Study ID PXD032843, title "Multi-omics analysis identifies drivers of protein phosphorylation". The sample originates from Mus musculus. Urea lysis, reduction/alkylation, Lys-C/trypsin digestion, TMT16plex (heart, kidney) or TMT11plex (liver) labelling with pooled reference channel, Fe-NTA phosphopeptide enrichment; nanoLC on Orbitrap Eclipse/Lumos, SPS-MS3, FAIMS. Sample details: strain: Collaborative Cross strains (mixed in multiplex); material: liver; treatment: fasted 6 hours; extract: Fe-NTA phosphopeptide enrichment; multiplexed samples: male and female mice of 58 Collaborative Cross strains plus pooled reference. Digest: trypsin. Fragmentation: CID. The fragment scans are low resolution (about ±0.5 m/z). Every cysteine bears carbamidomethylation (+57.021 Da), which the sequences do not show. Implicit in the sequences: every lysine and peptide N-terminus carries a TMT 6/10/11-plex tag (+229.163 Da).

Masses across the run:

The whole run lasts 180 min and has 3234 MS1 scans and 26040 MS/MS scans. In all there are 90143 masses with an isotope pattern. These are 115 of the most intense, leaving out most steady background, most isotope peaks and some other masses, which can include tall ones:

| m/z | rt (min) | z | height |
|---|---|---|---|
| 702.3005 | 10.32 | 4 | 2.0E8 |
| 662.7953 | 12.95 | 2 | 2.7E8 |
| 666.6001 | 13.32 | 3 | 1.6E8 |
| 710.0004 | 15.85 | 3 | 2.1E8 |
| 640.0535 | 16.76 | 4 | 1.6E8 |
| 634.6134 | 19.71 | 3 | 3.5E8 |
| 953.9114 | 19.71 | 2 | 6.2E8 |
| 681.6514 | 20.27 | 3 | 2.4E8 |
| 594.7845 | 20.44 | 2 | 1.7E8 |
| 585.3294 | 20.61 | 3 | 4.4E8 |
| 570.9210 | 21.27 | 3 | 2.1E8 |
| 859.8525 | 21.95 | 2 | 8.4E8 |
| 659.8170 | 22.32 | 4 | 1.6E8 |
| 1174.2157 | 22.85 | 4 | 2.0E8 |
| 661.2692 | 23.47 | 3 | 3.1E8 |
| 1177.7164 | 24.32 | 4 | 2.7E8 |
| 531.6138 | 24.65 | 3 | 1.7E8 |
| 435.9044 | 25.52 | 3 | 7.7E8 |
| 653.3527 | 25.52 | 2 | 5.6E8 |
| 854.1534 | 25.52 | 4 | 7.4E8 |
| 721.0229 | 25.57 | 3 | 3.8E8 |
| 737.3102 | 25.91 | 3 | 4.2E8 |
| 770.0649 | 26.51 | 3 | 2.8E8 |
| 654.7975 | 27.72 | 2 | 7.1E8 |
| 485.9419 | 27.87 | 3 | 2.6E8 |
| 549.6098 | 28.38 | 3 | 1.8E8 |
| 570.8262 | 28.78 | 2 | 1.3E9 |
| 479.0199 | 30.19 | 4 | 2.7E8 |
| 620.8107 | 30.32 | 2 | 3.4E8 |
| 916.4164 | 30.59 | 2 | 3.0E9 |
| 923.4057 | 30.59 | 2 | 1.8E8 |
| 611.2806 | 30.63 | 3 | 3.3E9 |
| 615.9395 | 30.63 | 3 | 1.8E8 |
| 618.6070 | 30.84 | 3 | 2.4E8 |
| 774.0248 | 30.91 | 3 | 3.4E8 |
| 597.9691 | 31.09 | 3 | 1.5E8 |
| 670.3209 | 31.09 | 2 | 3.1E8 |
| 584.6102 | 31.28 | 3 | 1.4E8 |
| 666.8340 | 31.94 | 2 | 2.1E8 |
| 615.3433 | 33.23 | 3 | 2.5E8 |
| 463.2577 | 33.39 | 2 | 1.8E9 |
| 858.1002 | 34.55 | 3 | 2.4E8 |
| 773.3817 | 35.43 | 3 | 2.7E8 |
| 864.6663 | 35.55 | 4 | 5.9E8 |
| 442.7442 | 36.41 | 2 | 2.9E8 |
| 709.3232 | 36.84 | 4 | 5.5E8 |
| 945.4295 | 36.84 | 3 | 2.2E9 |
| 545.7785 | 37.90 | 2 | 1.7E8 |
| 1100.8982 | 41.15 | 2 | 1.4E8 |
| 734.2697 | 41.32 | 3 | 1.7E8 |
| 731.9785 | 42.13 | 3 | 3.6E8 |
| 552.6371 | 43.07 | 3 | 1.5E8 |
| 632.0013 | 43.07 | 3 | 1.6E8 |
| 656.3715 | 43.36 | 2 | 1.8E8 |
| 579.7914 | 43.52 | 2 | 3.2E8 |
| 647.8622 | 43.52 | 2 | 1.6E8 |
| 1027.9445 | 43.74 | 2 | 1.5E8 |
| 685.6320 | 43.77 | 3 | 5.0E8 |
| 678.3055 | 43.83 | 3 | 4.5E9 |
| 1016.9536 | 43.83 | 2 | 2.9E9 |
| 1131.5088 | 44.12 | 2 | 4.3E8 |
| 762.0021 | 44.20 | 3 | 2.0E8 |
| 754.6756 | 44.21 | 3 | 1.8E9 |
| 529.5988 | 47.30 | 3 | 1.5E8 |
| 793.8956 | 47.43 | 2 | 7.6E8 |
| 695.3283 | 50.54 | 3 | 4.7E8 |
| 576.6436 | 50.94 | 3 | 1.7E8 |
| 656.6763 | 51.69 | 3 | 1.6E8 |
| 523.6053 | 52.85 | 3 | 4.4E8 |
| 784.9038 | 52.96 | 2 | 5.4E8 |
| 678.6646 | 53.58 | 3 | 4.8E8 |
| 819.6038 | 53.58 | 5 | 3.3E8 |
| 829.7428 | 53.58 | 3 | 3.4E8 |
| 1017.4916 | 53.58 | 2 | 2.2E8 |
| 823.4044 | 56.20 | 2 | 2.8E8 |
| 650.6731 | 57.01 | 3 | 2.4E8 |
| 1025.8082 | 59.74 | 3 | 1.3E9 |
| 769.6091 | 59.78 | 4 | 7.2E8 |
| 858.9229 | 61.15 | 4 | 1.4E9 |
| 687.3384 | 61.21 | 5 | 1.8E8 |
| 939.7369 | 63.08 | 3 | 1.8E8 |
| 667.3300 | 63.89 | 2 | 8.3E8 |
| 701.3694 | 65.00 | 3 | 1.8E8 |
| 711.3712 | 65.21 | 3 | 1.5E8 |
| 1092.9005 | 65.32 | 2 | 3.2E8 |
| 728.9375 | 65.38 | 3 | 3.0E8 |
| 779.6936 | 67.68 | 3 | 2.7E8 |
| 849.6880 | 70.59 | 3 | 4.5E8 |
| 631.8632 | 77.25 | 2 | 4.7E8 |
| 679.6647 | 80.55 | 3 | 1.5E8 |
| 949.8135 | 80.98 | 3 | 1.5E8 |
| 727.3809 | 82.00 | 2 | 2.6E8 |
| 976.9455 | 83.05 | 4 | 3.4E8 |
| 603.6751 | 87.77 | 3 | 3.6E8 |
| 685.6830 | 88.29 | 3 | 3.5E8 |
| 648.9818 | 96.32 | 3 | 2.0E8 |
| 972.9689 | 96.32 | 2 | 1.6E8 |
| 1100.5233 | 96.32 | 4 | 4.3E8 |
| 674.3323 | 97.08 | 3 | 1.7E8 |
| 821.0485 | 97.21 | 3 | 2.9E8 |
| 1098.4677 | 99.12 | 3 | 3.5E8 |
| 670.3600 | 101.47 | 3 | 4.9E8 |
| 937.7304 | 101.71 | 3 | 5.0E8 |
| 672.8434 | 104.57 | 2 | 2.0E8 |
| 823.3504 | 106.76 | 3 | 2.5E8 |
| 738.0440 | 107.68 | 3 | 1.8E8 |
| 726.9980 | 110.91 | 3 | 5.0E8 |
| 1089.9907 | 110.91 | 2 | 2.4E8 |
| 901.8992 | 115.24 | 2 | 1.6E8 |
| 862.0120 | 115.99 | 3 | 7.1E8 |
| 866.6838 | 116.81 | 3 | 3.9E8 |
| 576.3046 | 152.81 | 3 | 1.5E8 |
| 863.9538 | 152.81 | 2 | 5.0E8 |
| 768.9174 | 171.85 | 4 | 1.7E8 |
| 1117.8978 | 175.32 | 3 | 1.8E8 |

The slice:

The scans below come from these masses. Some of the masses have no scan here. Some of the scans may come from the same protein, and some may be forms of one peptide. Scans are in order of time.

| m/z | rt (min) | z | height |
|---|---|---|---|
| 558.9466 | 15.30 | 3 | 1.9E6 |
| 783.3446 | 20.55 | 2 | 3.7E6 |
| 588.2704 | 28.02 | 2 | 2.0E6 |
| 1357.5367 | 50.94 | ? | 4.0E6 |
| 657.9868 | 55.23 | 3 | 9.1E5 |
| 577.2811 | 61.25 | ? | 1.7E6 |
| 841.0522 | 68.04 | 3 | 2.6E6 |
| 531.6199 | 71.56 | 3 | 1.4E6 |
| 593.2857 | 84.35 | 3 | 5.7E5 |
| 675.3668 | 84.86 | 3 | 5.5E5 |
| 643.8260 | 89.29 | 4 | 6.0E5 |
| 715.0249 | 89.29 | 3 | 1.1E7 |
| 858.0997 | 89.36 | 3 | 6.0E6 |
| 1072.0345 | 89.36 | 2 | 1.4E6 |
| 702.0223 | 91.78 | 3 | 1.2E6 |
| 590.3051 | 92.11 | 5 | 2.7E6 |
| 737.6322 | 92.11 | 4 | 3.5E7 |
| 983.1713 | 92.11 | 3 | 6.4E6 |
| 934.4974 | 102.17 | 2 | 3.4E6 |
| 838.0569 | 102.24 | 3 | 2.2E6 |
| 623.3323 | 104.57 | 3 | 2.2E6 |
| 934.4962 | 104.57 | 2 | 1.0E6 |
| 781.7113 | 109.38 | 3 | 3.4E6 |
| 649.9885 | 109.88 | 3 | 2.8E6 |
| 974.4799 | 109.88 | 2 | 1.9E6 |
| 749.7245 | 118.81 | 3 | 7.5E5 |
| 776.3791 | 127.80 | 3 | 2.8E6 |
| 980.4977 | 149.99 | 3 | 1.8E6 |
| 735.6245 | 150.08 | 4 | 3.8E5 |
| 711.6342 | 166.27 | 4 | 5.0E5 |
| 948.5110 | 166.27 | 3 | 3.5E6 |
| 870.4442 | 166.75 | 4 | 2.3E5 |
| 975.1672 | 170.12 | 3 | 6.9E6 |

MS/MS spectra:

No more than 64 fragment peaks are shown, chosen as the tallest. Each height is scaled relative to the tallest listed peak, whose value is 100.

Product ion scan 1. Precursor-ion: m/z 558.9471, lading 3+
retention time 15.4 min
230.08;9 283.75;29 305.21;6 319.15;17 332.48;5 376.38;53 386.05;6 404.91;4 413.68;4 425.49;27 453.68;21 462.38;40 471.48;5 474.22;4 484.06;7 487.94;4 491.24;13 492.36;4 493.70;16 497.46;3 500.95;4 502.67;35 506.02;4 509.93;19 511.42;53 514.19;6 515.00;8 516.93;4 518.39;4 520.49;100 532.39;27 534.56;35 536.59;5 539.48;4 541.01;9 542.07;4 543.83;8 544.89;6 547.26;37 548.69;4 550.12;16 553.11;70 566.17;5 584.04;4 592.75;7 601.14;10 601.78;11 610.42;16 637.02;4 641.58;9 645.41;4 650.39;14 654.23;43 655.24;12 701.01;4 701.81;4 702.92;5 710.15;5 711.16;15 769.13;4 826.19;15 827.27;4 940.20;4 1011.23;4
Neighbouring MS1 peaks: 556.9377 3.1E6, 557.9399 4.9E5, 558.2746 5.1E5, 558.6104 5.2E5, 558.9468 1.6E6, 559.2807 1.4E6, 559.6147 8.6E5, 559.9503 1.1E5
Peak labels:
mz,ion
491.24,y2+ +DK
654.23,y3+ +Y
826.19,y5+ +GD
413.68,y5++
645.41,y9++
386.05,b1+ +R
425.49,b5++
453.68,b6++ +G
511.42,b7++ +D
592.75,b8++ +Y
650.39,b9++ +D
474.22,y2-NH3+
566.17,b3-H3PO4+
283.75,b3-H3PO4++
319.15,b4-H3PO4++
462.38,b7-H3PO4++
543.83,b8-H3PO4++
601.78,b9-H3PO4++
376.38,y1+ or b5-H3PO4++
553.11,prec-H2O+++
492.36,y2+ isotope
655.24,y3+ isotope
827.27,y5+ isotope
Matches:
  RPT(+79.97)ANGDYDK [99%]

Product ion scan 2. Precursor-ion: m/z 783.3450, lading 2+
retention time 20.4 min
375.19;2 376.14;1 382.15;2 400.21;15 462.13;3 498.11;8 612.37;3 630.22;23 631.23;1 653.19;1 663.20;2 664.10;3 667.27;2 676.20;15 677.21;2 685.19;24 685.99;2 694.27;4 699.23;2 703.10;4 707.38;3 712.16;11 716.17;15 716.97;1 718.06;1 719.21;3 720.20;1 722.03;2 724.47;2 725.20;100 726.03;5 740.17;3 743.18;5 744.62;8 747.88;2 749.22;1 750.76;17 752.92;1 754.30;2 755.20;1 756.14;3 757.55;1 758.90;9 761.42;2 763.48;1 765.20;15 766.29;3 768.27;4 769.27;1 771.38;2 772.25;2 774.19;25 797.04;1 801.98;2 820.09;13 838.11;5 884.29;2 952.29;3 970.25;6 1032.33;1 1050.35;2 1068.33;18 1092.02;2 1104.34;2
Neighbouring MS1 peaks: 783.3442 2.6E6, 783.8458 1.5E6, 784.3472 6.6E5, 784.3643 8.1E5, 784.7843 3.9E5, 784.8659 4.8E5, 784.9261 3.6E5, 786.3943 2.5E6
Peak labels:
mz,ion
462.13,y4+
630.22,y6+ +PA
1068.33,y10+
498.11,b2+ +TS(+79.97)
612.37,y6-H2O+
699.23,y7-H3PO4+
970.25,y10-H3PO4+
400.21,b2-H3PO4+
664.10,b4-H2O+
838.11,b6-H3PO4+
774.19,prec-H2O++
631.23,y6+ isotope
Matches:
  TS(+79.97)PSSS(+79.97)PASLSR [90%]

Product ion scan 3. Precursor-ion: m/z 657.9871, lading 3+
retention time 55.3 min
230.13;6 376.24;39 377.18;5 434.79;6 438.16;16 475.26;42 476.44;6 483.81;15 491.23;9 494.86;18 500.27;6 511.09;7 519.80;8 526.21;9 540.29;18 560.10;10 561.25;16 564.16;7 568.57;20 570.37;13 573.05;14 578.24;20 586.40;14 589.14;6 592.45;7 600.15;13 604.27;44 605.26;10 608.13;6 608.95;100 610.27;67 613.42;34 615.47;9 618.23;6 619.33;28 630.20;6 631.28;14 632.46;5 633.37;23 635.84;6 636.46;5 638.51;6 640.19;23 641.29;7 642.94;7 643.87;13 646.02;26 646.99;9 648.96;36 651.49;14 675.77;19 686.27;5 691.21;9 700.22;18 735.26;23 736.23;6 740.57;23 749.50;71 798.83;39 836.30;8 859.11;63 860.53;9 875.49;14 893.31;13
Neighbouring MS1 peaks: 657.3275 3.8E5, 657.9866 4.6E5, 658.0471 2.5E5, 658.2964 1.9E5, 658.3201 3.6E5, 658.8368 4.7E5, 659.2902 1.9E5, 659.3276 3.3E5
Peak labels:
mz,ion
376.24,y1+ +K
475.26,y2+ +V
604.27,y3+ +E
735.26,y4+ +M
836.30,y5+ +T
893.31,y6+ +G
483.81,b7++
540.29,b8++ +L
568.57,b9++ +G
619.33,b10++ +T
749.50,b12++ +ME
798.83,b13++ +V
875.49,y6-H2O+
564.16,b4-H2O+
434.79,b7-H3PO4++
491.23,b8-H3PO4++
519.80,b9-H3PO4++
570.37,b10-H3PO4++
610.27,b10-H2O++
635.84,b11-H3PO4++
675.77,b11-H2O++
700.22,b12-H3PO4++
377.18,y1+ isotope
476.44,y2+ isotope
605.26,y3+ isotope
736.23,y4+ isotope
Matches:
  HGASS(+79.97)GCLGTMEVK [70%]
  HGAS(+79.97)SGCLGTMEVK [30%]
Same sequence; the site is what is uncertain.

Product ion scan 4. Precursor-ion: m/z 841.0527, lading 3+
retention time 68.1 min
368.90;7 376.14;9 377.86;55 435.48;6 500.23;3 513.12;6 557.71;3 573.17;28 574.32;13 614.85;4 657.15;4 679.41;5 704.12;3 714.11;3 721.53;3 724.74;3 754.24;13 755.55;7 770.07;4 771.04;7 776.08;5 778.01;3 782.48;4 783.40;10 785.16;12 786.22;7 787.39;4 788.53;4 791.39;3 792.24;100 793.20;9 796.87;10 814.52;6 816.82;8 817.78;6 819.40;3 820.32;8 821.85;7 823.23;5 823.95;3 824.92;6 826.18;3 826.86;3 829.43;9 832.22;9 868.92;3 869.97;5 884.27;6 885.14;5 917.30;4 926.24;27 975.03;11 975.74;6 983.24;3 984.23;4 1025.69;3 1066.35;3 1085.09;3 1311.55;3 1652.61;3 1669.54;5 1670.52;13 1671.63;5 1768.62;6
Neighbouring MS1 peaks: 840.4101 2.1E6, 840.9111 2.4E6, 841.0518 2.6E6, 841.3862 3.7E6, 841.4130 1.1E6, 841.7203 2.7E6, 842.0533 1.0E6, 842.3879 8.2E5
Peak labels:
mz,ion
376.14,y1+ +K
513.12,y2+ +H
657.15,y4+ +GS
754.24,y5+ +P
377.86,y5++
984.23,y7+ +DD
614.85,y9++ +DE
679.41,y10++ +E
819.40,y12++ +VT(+79.97)
868.92,y13++ +V
926.24,y14++ +D
975.03,y15++ +P
573.17,b3+ +DLD
785.16,b5+ +PD
1652.61,b12+
826.86,b12++
820.32,y13-H3PO4++
1066.35,b8-H3PO4+
778.01,b12-H3PO4++
1669.54,b13-H3PO4+
574.32,b3+ isotope
786.22,b5+ isotope
Matches:
  DLDPDVVT(+79.97)EDEDDPGSHK [99%]

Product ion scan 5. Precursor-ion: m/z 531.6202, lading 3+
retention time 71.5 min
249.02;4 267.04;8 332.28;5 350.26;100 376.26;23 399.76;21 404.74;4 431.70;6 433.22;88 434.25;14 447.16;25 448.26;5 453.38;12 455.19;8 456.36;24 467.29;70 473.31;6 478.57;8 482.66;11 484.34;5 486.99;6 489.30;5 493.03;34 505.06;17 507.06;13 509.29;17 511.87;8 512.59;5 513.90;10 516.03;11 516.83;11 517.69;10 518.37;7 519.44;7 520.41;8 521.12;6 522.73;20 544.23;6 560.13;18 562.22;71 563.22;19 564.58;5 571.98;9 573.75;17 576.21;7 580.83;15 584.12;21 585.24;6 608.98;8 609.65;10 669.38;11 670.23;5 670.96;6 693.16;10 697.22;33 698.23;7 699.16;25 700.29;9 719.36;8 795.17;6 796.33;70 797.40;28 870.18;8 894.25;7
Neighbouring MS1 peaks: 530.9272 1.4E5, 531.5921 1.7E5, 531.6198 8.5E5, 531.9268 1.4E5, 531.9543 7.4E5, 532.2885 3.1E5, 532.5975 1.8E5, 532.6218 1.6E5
Peak labels:
mz,ion
376.26,y1+ +K
433.22,y2+ +G
562.22,y3+ +E
699.16,y4+ +H
350.26,y4++
399.76,y5++ +V
456.36,y6++ +I
795.17,b5+
894.25,b6+ +V
580.83,b8++ +HE
609.65,b9++ +G
544.23,y3-H2O+
455.19,b3-H3PO4+
584.12,b4-H3PO4+
796.33,b6-H3PO4+
467.29,b7-H3PO4++
560.13,b9-H3PO4++
434.25,y2+ isotope
563.22,y3+ isotope
585.24,b4-H3PO4+ isotope
700.29,y4+ isotope
797.40,b6-H3PO4+ isotope
Matches:
  GVS(+79.97)EIVHEGK [95%]

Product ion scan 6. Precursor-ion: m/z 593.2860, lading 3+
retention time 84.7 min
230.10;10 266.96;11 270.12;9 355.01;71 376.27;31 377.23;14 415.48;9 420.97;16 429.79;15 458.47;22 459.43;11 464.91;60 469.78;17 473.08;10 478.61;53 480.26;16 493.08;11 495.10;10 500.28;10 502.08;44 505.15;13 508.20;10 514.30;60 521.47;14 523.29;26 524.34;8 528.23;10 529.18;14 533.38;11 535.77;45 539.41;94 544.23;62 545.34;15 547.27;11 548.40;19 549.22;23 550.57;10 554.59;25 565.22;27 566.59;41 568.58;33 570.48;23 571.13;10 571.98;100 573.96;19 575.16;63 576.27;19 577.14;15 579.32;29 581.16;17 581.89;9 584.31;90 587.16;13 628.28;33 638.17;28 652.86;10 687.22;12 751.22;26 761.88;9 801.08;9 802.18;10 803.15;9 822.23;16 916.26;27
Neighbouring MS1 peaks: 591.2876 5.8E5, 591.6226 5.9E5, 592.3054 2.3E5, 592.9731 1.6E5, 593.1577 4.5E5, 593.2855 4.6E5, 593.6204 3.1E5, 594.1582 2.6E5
Peak labels:
mz,ion
376.27,y1+ +K
523.29,y2+ +M(+15.99)
638.17,y3+ +D
751.22,y4+ +L
480.26,y6++ +HA
478.61,b6++
514.30,b7++ +A
628.28,b9++ +LD
429.79,b6-H3PO4++
579.32,b9-H3PO4++
652.86,b10-H3PO4++
524.34,y2+ isotope
Matches:
  SGMFS(+79.97)HALDM(+15.99)K [85%]
  S(+79.97)GMFSHALDM(+15.99)K [10%]
Same sequence; the site is what is uncertain.

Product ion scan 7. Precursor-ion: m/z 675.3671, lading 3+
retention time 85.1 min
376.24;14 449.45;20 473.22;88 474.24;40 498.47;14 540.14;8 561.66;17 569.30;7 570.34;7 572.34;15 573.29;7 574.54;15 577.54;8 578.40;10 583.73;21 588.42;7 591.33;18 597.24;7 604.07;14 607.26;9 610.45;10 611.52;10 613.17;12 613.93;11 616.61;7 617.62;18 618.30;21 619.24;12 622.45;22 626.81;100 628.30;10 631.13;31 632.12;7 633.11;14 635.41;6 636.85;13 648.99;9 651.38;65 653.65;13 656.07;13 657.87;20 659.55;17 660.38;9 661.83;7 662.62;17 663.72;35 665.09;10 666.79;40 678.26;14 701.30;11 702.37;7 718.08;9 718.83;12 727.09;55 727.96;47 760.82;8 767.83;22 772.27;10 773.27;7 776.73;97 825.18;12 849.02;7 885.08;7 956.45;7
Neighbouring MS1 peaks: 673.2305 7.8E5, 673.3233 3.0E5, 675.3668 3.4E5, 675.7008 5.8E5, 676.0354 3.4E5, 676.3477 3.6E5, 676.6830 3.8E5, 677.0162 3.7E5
Peak labels:
mz,ion
376.24,y1+ +K
473.22,y2+ +P
572.34,y3+ +V
701.30,y4+ +E
498.47,b6++
626.81,b9++ +GSL
662.62,b10++ +A
727.09,b11++ +E
776.73,b12++ +V
825.18,b13++ +P
665.09,y11-H3PO4++
449.45,b6-H3PO4++
573.29,y3+ isotope
702.37,y4+ isotope
Matches:
  RLVDS(+79.97)DGSLAEVPK [90%]
  RLVDSDGS(+79.97)LAEVPK [5%]
Same sequence; the site is what is uncertain.

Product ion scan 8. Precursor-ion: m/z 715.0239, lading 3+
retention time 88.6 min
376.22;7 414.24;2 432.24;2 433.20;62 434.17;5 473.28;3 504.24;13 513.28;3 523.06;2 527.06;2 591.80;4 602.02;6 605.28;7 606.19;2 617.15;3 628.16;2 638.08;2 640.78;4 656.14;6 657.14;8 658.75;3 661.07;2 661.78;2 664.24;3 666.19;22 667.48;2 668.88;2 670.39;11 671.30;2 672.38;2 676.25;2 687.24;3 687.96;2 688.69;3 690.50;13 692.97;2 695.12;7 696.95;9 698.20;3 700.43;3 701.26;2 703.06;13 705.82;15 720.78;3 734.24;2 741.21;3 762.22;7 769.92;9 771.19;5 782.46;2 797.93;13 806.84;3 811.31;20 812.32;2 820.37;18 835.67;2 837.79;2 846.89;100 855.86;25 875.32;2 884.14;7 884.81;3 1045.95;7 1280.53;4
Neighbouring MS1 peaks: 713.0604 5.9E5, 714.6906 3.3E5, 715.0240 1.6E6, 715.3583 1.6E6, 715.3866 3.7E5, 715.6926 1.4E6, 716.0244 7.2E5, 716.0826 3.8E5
Peak labels:
mz,ion
376.22,y1+ +K
433.20,y2+ +G
504.24,y3+ +A
605.28,y4+ +T
734.24,y5+ +E
432.24,y6++ +E
414.24,b2+ +IA
513.28,b3+ +V
1280.53,b9+
640.78,b9++
705.82,b10++ +E
769.92,b11++ +E
820.37,b12++ +T
855.86,b13++ +A
591.80,b9-H3PO4++
720.78,b11-H3PO4++
811.31,b12-H2O++
846.89,b13-H2O++
434.17,y2+ isotope
606.19,y4+ isotope
Matches:
  IAVDLS(+79.97)DQEEETAGK [99%]

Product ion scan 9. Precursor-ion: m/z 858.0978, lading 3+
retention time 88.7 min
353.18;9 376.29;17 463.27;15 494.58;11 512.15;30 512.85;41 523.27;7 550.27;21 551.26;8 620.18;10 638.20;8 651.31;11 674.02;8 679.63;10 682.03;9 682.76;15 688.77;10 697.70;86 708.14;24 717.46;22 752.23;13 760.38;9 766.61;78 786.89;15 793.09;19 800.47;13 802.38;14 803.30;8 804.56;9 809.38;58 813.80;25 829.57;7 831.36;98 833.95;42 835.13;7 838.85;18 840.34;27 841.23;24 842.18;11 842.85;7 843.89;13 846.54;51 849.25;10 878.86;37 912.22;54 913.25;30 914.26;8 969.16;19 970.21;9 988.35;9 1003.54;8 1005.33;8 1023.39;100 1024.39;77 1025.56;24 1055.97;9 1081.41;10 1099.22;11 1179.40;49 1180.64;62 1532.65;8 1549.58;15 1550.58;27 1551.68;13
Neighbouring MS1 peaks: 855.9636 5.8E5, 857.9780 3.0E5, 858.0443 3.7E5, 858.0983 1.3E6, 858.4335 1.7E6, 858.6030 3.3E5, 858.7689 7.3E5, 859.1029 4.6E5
Peak labels:
mz,ion
463.27,y2+ +SK
550.27,y3+ +S
651.31,y4+ +T
752.23,y5+ +T
1023.39,y8+ +PSS
512.15,y8++
697.70,y12++
802.38,y14++ +PL
831.36,y15++ +G
912.22,b6+
969.16,b7+ +G
1179.40,b9+ +PL
682.76,b11++ +PS
1549.58,b13+ +SV
1099.22,b20++
1005.33,y8-H2O+
1081.41,b9-H3PO4+
551.26,y3+ isotope
913.25,b6+ isotope
970.21,b7+ isotope
1024.39,y8+ isotope
Matches:
  SS(+79.97)EDLAGPLPSSVPSSTTSSK [85%]
  S(+79.97)SEDLAGPLPSSVPSSTTSSK [10%]
Same sequence; the site is what is uncertain.

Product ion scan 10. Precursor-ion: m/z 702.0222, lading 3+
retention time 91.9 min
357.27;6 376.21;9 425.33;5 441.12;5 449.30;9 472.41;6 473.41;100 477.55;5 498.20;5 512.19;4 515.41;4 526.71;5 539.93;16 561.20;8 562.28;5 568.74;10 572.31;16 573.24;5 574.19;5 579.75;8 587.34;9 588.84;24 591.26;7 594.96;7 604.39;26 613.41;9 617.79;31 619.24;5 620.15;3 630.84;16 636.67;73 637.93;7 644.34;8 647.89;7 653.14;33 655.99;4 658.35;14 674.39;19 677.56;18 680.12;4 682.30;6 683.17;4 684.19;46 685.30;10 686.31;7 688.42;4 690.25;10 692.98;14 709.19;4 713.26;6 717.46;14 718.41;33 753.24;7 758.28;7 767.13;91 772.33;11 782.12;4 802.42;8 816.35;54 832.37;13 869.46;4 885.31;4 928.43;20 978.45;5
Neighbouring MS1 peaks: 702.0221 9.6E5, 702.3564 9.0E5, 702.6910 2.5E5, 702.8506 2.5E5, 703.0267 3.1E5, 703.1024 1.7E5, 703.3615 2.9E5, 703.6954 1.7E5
Against scan 7, this peptide measures about 79.97 Da heavier. Shared peaks include scan 7's y1+, y2+ and y3+. Shifted by that mass, divided by the ion's charge: that scan's b12++ to 816.35.
Peak labels:
mz,ion
376.21,y1+ +K
473.41,y2+ +P
572.31,y3+ +V
772.33,y5+ +AE
713.26,b4+
816.35,b12++
449.30,b6-H3PO4++
561.20,b8-H3PO4++
617.79,b9-H3PO4++
653.14,b10-H3PO4++
767.13,b11++ or b12-H3PO4++
573.24,y3+ isotope
Matches:
  RLVDS(+79.97)DGS(+79.97)LAEVPK [99%]

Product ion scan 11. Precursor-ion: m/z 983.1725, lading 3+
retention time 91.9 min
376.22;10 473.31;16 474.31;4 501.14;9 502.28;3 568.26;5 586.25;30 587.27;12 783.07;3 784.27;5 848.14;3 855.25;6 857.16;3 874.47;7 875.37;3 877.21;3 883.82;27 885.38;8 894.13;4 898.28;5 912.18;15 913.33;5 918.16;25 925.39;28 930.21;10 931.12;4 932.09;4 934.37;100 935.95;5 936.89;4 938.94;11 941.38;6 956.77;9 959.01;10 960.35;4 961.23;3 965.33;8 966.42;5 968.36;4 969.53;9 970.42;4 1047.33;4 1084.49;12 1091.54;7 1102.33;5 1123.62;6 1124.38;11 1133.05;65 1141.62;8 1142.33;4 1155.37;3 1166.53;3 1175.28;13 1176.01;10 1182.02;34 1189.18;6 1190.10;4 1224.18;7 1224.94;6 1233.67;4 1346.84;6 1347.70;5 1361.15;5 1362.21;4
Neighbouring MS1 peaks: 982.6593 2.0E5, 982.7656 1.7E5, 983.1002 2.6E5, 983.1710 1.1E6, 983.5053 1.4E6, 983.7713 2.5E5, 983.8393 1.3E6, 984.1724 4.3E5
Peak labels:
mz,ion
376.22,y1+ +K
473.31,y2+ +P
586.25,y3+ +L
855.25,y6+ +PGD
1155.37,y10+
883.82,y15++
1224.18,y22++
501.14,b2+ +RD
925.39,b15++
1124.38,b20++
1182.02,b21++ +D
568.26,y3-H2O+
965.33,y8-H2O+
1175.28,y22-H3PO4++
1084.49,b9-H3PO4+
848.14,b14-H3PO4++
934.37,b16-H3PO4++
1133.05,b21-H3PO4++
1189.18,b22-H3PO4++
912.18,y7+ or b7-H3PO4+
969.53,y17++ or b17-H3PO4++
474.31,y2+ isotope
502.28,b2+ isotope
587.27,y3+ isotope
Matches:
  RDS(+79.97)VGGEGDREVLLGDAGPGDLPK [99%]

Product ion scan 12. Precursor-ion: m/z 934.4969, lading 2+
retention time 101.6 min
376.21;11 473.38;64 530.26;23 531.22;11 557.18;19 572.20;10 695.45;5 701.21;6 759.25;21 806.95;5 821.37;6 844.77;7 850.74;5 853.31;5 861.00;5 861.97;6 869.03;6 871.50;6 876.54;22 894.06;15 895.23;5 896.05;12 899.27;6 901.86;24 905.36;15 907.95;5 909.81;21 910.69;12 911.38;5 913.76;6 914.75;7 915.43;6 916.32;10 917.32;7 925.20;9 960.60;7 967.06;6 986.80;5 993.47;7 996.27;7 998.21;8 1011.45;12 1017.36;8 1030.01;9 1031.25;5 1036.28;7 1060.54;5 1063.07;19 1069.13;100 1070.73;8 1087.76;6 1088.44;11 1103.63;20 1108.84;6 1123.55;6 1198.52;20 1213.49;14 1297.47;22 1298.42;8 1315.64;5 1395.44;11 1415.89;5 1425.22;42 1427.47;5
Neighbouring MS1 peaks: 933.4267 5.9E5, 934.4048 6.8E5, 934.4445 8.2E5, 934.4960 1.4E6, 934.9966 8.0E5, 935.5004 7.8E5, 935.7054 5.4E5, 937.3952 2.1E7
Compared with scan 7, the neutral mass is about 156.10 Da lighter. The peaks in common include that scan's y1+, y2+, y3+ and y4+.
Peak labels:
mz,ion
376.21,y1+ +K
473.38,y2+ +P
572.20,y3+ +V
701.21,y4+ +E
557.18,b3+ +LVD
759.25,b5+ +SD
1395.44,b11+
1011.45,y8-H3PO4+
1213.49,y10-H3PO4+
1427.47,y12-H3PO4+
998.21,b8-H3PO4+
1198.52,b10-H3PO4+
1297.47,b11-H3PO4+
925.20,prec-H2O++
1298.42,b11-H3PO4+ isotope
Matches:
  LVDSDGS(+79.97)LAEVPK [85%]
  LVDS(+79.97)DGSLAEVPK [15%]
Same sequence; the site is what is uncertain.

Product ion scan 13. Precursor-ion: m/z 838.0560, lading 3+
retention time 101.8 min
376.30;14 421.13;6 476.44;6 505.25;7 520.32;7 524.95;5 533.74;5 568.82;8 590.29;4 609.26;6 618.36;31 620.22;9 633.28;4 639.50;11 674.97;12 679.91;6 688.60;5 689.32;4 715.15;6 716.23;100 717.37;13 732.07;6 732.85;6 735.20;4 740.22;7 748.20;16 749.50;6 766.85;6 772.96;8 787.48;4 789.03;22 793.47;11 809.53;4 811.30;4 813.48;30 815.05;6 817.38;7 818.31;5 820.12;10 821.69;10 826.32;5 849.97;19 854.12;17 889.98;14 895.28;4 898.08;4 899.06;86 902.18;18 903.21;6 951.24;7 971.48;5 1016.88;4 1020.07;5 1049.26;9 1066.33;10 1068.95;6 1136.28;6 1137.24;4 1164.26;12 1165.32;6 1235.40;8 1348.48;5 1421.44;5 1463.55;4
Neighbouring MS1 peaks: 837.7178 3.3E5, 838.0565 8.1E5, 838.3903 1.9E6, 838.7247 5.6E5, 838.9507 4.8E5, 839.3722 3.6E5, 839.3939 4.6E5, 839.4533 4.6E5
Peak labels:
mz,ion
376.30,y1+ +K
505.25,y2+ +E
620.22,y3+ +D
735.20,y4+ +D
902.18,y5+ +S(+79.97)
1049.26,y6+ +F
1164.26,y7+ +D
688.60,y9++ +VL
899.06,y13++
716.23,b4+
813.48,b5+ +P
1136.28,b8+ +PPE
568.82,b8++
1235.40,b9+ +V
618.36,b9++
1348.48,b10+ +L
674.97,b10++
1463.55,b11+ +D
1068.95,b16++
951.24,y6-H3PO4+
1066.33,y7-H3PO4+
533.74,y7-H3PO4++
590.29,y8-H3PO4++
898.08,b14-H3PO4++
1020.07,b16-H3PO4++
639.50,y8++ or y9-H3PO4++
849.97,y13-H3PO4++ or y12++
717.37,b4+ isotope
903.21,y5+ isotope
1137.24,b8+ isotope
1165.32,y7+ isotope
Matches:
  NDQEPPPEVLDFS(+79.97)DDEK [99%]

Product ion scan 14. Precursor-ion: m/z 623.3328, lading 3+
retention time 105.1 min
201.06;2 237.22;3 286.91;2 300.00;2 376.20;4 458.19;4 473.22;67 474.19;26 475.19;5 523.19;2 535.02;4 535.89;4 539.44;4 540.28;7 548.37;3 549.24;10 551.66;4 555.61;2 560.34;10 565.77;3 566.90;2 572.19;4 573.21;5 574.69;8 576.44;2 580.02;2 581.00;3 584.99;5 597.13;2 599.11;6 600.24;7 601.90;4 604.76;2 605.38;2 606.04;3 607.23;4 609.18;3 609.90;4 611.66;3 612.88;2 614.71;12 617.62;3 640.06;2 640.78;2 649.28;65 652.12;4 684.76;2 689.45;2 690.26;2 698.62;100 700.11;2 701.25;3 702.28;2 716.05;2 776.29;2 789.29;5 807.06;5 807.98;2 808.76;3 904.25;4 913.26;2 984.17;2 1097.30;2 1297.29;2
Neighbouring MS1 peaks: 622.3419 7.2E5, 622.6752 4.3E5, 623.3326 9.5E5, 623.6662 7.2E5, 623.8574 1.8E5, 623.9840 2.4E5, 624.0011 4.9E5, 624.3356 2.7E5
Compared with scan 7, the neutral mass is about 156.10 Da lighter. Shared peaks include scan 7's y1+ and y2+. Shifted by that mass, divided by the ion's charge: scan 7's b9++ to 549.24 (b8++ here), b12++ to 698.62 (b11++ here).
Peak labels:
mz,ion
376.20,y1+ +K
473.22,y2+ +P
237.22,y2++
549.24,b8++
698.62,b11++ +AEV
539.44,b3-H2O+
649.28,b10++ or b11-H3PO4++
474.19,y2+ isotope
Matches:
  LVDSDGS(+79.97)LAEVPK [85%]
  LVDS(+79.97)DGSLAEVPK [10%]
Same sequence; the site is what is uncertain.

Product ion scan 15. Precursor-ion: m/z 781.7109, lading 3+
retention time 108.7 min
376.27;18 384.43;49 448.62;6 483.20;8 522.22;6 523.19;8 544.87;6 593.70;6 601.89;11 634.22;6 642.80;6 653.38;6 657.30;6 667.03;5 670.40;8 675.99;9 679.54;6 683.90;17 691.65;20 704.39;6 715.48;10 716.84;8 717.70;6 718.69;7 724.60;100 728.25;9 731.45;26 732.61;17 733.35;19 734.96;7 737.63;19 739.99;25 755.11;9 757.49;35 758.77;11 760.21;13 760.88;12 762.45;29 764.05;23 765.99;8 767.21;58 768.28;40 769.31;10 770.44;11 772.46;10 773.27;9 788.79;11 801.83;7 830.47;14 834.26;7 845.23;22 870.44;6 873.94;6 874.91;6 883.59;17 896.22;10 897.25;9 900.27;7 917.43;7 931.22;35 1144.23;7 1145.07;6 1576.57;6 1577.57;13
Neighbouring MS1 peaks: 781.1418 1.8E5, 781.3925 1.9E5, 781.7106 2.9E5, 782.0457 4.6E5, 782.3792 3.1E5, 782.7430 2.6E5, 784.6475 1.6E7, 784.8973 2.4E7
Peak labels:
mz,ion
376.27,y1+ +K
523.19,y2+ +M(+15.99)
670.40,y3+ +F
767.21,y4+ +P
384.43,y4++
522.22,y6++ +FE
634.22,b3+ +YQL
762.45,b4+ +Q
593.70,b7++ +S(+79.97)QE
724.60,b9++ +NF
1576.57,b10+ +E
653.38,y3-NH3+
544.87,b7-H3PO4++
601.89,b8-H3PO4++
715.48,b9-H2O++
739.99,b10-H3PO4++
788.79,b10++ or b11-H3PO4++
Matches:
  YQLQS(+79.97)QENFEPFM(+15.99)K [99%]

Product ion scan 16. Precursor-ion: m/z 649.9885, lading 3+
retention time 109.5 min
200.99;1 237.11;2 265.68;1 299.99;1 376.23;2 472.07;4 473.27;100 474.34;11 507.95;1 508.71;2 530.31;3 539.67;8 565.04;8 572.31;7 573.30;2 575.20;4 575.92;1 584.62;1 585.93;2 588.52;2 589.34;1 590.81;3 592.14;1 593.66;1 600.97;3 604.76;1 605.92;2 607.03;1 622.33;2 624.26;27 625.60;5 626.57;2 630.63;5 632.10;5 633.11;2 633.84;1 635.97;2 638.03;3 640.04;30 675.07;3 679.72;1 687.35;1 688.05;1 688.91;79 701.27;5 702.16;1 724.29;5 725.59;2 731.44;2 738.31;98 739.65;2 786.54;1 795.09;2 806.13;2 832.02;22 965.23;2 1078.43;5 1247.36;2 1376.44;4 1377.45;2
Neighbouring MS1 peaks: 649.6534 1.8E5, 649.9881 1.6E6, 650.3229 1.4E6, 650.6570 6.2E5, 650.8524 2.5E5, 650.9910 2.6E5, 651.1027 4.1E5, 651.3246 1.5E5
Against scan 12, this peptide measures about 79.96 Da heavier. The peaks in common include scan 12's y1+, y2+, y3+ and y4+.
Peak labels:
mz,ion
376.23,y1+ +K
473.27,y2+ +P
237.11,y2++
572.31,y3+ +V
701.27,y4+ +E
724.29,b4+
624.26,b9++
1376.44,b10+ +E
688.91,b10++
738.31,b11++ +V
1078.43,b8-H3PO4+
539.67,b8-H3PO4++
575.20,b9-H3PO4++
640.04,b10-H3PO4++
474.34,y2+ isotope
573.30,y3+ isotope
702.16,y4+ isotope
Matches:
  LVDS(+79.97)DGS(+79.97)LAEVPK [99%]

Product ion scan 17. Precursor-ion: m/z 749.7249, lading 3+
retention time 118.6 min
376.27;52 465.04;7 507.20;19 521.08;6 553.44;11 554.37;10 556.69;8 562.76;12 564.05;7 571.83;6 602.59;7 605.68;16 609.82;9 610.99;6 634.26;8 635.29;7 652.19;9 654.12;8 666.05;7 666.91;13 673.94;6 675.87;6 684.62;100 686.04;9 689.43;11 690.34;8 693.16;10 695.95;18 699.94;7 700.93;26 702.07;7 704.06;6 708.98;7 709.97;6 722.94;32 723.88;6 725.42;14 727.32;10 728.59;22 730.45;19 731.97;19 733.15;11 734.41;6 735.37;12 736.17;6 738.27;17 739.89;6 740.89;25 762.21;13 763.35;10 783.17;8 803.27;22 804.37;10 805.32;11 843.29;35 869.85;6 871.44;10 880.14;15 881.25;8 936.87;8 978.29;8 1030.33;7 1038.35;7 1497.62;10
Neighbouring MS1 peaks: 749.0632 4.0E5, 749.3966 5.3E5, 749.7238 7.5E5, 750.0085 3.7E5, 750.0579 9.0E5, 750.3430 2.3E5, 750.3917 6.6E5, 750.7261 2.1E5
Compared with scan 15, this peptide measures about 95.96 Da lighter. Recurring here: scan 15's b3+, b4+ and y1+.
Peak labels:
mz,ion
376.27,y1+ +K
507.20,y2+ +M
654.12,y3+ +F
880.14,y5+ +EP
699.94,y9++
521.08,b2+ +YQ
634.26,b3+ +L
762.21,b4+ +Q
684.62,b9++
936.87,b13++
739.89,b10-H2O++
881.25,y5+ isotope
Matches:
  YQLQSQENFEPFMK [90%]

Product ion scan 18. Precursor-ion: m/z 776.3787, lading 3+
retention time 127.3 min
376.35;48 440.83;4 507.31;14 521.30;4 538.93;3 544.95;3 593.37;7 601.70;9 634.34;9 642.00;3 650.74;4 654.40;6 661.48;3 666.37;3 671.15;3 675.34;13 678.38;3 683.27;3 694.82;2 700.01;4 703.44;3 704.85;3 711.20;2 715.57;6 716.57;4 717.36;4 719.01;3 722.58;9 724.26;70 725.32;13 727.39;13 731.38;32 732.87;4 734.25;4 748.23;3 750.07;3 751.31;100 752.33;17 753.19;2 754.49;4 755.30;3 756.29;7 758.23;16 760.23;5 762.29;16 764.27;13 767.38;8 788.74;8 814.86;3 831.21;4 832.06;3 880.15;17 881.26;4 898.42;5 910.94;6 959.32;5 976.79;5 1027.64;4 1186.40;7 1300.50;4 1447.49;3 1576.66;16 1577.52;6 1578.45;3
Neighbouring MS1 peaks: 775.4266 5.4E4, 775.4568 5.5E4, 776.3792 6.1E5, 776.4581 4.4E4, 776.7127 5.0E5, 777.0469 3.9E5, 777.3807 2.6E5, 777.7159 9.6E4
Compared with scan 15, the neutral mass is about 16.00 Da lighter. The peaks in common include that scan's b3+, b4+, b9++, b10+ and y1+. Moved by the same mass: that scan's y2+ to 507.31, y3+ to 654.40, y4+ to 751.31.
Peak labels:
mz,ion
376.35,y1+ +K
507.31,y2+ +M
654.40,y3+ +F
751.31,y4+ +P
880.15,y5+ +E
440.83,y5++
1027.64,y6+ +F
700.01,y9++ +QEN
521.30,b2+ +YQ
634.34,b3+ +L
762.29,b4+ +Q
1186.40,b7+ +S(+79.97)QE
1300.50,b8+ +N
650.74,b8++
1447.49,b9+ +F
724.26,b9++
1576.66,b10+ +E
910.94,b12++ +PF
544.95,b7-H3PO4++
601.70,b8-H3PO4++
675.34,b9-H3PO4++
788.74,b10++ or b11-H3PO4++
752.33,y4+ isotope
881.26,y5+ isotope
1577.52,b10+ isotope
Matches:
  YQLQS(+79.97)QENFEPFMK [99%]

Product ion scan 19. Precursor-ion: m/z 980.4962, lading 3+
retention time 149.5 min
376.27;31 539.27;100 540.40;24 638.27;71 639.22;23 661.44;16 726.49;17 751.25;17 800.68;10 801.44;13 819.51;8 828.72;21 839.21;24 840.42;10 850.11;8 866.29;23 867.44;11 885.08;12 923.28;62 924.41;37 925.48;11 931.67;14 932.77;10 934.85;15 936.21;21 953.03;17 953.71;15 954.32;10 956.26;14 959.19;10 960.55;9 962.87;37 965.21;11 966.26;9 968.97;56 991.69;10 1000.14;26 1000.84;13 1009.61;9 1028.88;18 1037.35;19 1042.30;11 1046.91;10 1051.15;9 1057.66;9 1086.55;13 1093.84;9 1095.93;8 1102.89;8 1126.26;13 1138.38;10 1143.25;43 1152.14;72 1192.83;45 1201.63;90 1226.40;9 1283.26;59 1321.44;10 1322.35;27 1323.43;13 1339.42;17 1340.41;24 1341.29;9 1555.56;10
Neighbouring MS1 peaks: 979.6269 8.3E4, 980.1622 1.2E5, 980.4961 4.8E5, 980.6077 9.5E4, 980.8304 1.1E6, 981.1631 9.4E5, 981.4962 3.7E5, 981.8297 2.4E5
Peak labels:
mz,ion
376.27,y1+ +K
539.27,y2+ +Y
638.27,y3+ +V
751.25,y4+ +I
866.29,y5+ +D
923.28,y6+ +G
800.68,y12++
965.21,y15++ +DTI
1051.15,y17++ +NG
839.21,b5+
1226.40,b9+
1339.42,b10+ +I
828.72,b13++ +TNT
1037.35,b17++
936.21,b6-NH3+
1321.44,b10-H2O+
819.51,b13-H2O++
540.40,y2+ isotope
639.22,y3+ isotope
867.44,y5+ isotope
924.41,y6+ isotope
Matches:
  SVT(+79.97)ELNGDTITNTM(+15.99)TLGDIVYK [60%]
  S(+79.97)VTELNGDTITNTM(+15.99)TLGDIVYK [35%]
Same sequence; the site is what is uncertain.

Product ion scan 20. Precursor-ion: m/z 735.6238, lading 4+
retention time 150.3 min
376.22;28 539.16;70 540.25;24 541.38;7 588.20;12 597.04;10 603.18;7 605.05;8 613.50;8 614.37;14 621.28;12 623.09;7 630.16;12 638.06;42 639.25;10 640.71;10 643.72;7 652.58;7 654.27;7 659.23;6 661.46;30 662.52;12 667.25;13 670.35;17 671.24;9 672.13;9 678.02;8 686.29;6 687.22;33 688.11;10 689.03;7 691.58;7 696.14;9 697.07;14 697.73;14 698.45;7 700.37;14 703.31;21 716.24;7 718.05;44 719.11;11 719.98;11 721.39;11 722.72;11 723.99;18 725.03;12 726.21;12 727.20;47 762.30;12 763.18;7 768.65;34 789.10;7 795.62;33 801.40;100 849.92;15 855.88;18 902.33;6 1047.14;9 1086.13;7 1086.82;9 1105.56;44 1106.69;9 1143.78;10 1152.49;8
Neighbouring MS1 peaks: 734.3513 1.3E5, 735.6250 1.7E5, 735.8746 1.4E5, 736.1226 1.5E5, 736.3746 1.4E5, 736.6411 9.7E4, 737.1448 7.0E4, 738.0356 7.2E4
Peak labels:
mz,ion
376.22,y1+ +K
539.16,y2+ +Y
638.06,y3+ +V
801.40,y12++
597.04,b3+ +S(+79.97)VT
768.65,b12-H2O++
621.28,y3-NH3+ or b10-H3PO4++
540.25,y2+ isotope
639.25,y3+ isotope
Matches:
  S(+79.97)VTELNGDTITNTM(+15.99)TLGDIVYK [45%]
  SVT(+79.97)ELNGDTITNTM(+15.99)TLGDIVYK [30%]
  SVTELNGDT(+79.97)ITNTM(+15.99)TLGDIVYK [10%]
  another sequence or form [15%]
Same sequence; the site is what is uncertain.

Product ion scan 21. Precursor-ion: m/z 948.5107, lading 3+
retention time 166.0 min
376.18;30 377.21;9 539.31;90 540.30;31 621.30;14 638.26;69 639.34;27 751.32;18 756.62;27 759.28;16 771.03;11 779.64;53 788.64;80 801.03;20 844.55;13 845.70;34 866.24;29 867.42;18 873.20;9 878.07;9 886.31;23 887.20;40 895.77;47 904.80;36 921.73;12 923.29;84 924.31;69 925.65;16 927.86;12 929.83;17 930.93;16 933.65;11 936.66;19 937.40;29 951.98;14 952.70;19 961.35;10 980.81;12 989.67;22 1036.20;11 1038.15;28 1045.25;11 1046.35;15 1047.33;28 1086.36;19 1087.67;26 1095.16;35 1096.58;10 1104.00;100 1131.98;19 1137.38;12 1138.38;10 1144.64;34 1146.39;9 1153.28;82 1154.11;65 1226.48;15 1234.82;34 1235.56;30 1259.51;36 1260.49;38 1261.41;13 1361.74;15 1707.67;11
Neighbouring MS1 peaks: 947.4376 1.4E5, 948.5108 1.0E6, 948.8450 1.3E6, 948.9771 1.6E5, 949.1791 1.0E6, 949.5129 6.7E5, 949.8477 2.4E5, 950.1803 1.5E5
Peak labels:
mz,ion
376.18,y1+ +K
539.31,y2+ +Y
638.26,y3+ +V
751.32,y4+ +I
866.24,y5+ +D
923.29,y6+ +G
1137.38,y8+ +TL
759.28,b5+
873.20,b6+ +N
1045.25,b8+ +GD
1146.39,b9+ +T
1259.51,b10+ +I
788.64,b13++ +TNT
904.80,b15++ +MT
961.35,b16++ +L
989.67,b17++ +G
1047.33,b18++ +D
1104.00,b19++ +I
1153.28,b20++ +V
1234.82,b21++ +Y
951.98,b16-H2O++
1038.15,b18-H2O++
377.21,y1+ isotope
540.30,y2+ isotope
639.34,y3+ isotope
867.42,y5+ isotope
1138.38,y8+ isotope
Matches:
  SVTELNGDTITNTMTLGDIVYK [99%]

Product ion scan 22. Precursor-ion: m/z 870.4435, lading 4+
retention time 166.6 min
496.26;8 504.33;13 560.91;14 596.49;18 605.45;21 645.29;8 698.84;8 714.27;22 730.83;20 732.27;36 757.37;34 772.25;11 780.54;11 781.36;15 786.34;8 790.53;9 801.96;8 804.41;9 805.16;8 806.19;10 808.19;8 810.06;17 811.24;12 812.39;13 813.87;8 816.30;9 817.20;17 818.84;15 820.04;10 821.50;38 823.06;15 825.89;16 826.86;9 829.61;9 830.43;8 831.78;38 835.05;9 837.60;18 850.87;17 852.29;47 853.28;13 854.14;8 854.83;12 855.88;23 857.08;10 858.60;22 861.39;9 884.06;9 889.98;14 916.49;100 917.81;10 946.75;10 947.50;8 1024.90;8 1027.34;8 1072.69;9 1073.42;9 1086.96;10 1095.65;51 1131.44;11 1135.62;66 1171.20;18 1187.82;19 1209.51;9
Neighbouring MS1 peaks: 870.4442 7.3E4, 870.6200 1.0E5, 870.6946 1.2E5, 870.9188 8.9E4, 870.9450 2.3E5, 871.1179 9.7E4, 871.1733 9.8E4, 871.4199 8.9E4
Peak labels:
mz,ion
1135.62,y20++
757.37,y20+++
1171.20,y21++ +A
916.49,y25+++
645.29,b5+
732.27,b6+ +S
829.61,b7+ +P
Matches:
  ASGSLSPPVLAPLS(+79.97)PGVEIPPSHDLSLESCR [45%]
  ASGSLSPPVLAPLSPGVEIPPSHDLS(+79.97)LESCR [20%]
  ASGSLSPPVLAPLSPGVEIPPSHDLSLES(+79.97)CR [15%]
  another sequence or form [20%]
Same sequence; the site is what is uncertain.

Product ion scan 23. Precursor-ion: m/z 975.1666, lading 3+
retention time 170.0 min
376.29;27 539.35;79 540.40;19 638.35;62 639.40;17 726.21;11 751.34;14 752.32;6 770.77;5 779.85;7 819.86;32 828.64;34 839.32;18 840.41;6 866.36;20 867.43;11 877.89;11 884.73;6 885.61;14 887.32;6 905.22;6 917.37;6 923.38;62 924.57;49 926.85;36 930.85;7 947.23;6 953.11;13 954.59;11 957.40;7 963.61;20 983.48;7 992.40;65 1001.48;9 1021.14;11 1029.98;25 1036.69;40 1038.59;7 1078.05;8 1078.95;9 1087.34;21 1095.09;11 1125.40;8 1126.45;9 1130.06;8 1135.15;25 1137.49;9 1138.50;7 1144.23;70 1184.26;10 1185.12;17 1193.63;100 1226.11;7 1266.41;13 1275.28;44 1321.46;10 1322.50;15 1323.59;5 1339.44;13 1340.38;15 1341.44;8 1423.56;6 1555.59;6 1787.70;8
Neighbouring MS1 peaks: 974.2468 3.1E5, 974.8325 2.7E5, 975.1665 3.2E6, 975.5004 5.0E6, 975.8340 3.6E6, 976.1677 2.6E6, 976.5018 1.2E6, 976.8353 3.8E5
Compared with scan 21, this peptide measures about 79.97 Da heavier. The peaks in common include scan 21's y1+, y2+, y3+, y4+, y5+, y6+ and y8+. Shifted by that mass, divided by the ion's charge: that scan's b5+ to 839.32, b8+ to 1125.40, b10+ to 1339.44, b13++ to 828.64, b17++ to 1029.98.
Peak labels:
mz,ion
376.29,y1+ +K
539.35,y2+ +Y
638.35,y3+ +V
751.34,y4+ +I
866.36,y5+ +D
923.38,y6+ +G
1036.69,y7+ +L
1137.49,y8+ +T
957.40,y15++
726.21,b4+
839.32,b5+ +L
1125.40,b8+ +NGD
1339.44,b10+ +TI
828.64,b13++ +TNT
1029.98,b17++
1087.34,b18++ +D
1321.46,b10-H2O+
1322.50,b10-NH3+
1423.56,b11-NH3+
779.85,b13-H3PO4++
884.73,b14-H2O++
1078.05,b18-H2O++
1184.26,b20-H2O++
1226.11,b21-H3PO4++
992.40,b7-H2O+ or b16-H2O++
540.40,y2+ isotope
639.40,y3+ isotope
752.32,y4+ isotope
840.41,b5+ isotope
867.43,y5+ isotope
1138.50,y8+ isotope
1323.59,b10-NH3+ isotope
Matches:
  SVT(+79.97)ELNGDTITNTMTLGDIVYK [60%]
  S(+79.97)VTELNGDTITNTMTLGDIVYK [40%]
Same sequence; the site is what is uncertain.

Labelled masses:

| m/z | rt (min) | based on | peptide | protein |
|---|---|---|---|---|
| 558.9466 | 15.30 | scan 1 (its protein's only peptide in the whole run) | RPT(+79.97)ANGDYDK | Cldn5 (rests on one peptide) |
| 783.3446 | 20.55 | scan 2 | TS(+79.97)PSSS(+79.97)PASLSR | Pcyt1a |
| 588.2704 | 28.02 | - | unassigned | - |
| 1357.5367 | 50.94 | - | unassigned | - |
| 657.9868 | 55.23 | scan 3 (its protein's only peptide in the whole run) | HGASS(+79.97)GCLGTMEVK (site uncertain) | Pard6b (rests on one peptide) |
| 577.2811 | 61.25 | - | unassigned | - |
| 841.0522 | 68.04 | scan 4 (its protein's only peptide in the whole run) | DLDPDVVT(+79.97)EDEDDPGSHK | Baz1a (rests on one peptide) |
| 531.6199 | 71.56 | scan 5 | GVS(+79.97)EIVHEGK | Fabp1 |
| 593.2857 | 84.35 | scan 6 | SGMFS(+79.97)HALDM(+15.99)K (site uncertain) | Slc33a1 |
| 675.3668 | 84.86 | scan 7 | RLVDS(+79.97)DGSLAEVPK (site uncertain) | Steap3 |
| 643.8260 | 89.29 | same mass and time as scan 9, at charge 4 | SS(+79.97)EDLAGPLPSSVPSSTTSSK (site uncertain) | Sh2b1 (or a close relative) |
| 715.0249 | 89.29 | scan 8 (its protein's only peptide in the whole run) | IAVDLS(+79.97)DQEEETAGK | Trmt1 (rests on one peptide) |
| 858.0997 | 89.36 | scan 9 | SS(+79.97)EDLAGPLPSSVPSSTTSSK (site uncertain) | Sh2b1 (or a close relative) |
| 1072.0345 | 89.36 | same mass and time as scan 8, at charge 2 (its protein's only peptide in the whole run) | IAVDLS(+79.97)DQEEETAGK | Trmt1 (rests on one peptide) |
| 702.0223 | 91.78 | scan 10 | RLVDS(+79.97)DGS(+79.97)LAEVPK | Steap3 |
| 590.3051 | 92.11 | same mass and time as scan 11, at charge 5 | RDS(+79.97)VGGEGDREVLLGDAGPGDLPK | Slc33a1 |
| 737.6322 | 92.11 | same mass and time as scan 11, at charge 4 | RDS(+79.97)VGGEGDREVLLGDAGPGDLPK | Slc33a1 |
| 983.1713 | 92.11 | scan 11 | RDS(+79.97)VGGEGDREVLLGDAGPGDLPK | Slc33a1 |
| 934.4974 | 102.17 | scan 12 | LVDSDGS(+79.97)LAEVPK (site uncertain) | Steap3 |
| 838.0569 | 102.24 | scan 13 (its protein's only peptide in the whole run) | NDQEPPPEVLDFS(+79.97)DDEK | Naf1 (rests on one peptide) |
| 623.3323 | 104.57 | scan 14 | LVDSDGS(+79.97)LAEVPK (site uncertain) | Steap3 |
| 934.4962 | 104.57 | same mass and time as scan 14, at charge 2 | LVDSDGS(+79.97)LAEVPK (site uncertain) | Steap3 |
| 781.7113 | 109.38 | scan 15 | YQLQS(+79.97)QENFEPFM(+15.99)K | Fabp1 |
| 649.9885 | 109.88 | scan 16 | LVDS(+79.97)DGS(+79.97)LAEVPK | Steap3 |
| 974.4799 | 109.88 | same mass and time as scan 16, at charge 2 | LVDS(+79.97)DGS(+79.97)LAEVPK | Steap3 |
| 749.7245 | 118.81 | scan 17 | YQLQSQENFEPFMK | Fabp1 |
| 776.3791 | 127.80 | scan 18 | YQLQS(+79.97)QENFEPFMK | Fabp1 |
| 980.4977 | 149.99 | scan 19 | SVT(+79.97)ELNGDTITNTM(+15.99)TLGDIVYK (site uncertain) | Fabp1 |
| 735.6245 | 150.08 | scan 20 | S(+79.97)VTELNGDTITNTM(+15.99)TLGDIVYK (site uncertain) | Fabp1 |
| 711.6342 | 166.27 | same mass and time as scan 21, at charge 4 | SVTELNGDTITNTMTLGDIVYK | Fabp1 |
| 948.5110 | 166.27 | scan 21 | SVTELNGDTITNTMTLGDIVYK | Fabp1 |
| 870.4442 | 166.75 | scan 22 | ASGSLSPPVLAPLS(+79.97)PGVEIPPSHDLSLESCR (site uncertain) | Sh2b1 (or a close relative) |
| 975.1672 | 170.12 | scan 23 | SVT(+79.97)ELNGDTITNTMTLGDIVYK (site uncertain) | Fabp1 |

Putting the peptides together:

- Scans 5, 15, 17, 18, 19, 20, 21 and 23: 3 peptides of Fatty acid-binding protein, liver (Fabp1, P12710). These scans cover residues 7-20, 37-46 and 100-121 of its 127 residues.
- Scans 6 and 11: 2 peptides of Acetyl-coenzyme A transporter 1 (Slc33a1, Q99J27). These scans cover residues 16-26 and 40-63 of its 550 residues.
- Scans 7, 10, 12, 14 and 16: 2 peptides of Metalloreductase STEAP3 (Steap3, Q8CI59). These scans cover residues 13-26 of its 488 residues.
- Scans 9 and 22: 2 peptides of Isoform 3 of SH2B adapter protein 1 (Sh2b1, Q91ZM2-3). These scans cover residues 83-113 and 126-146 of its 682 residues. Each could also come from a close relative.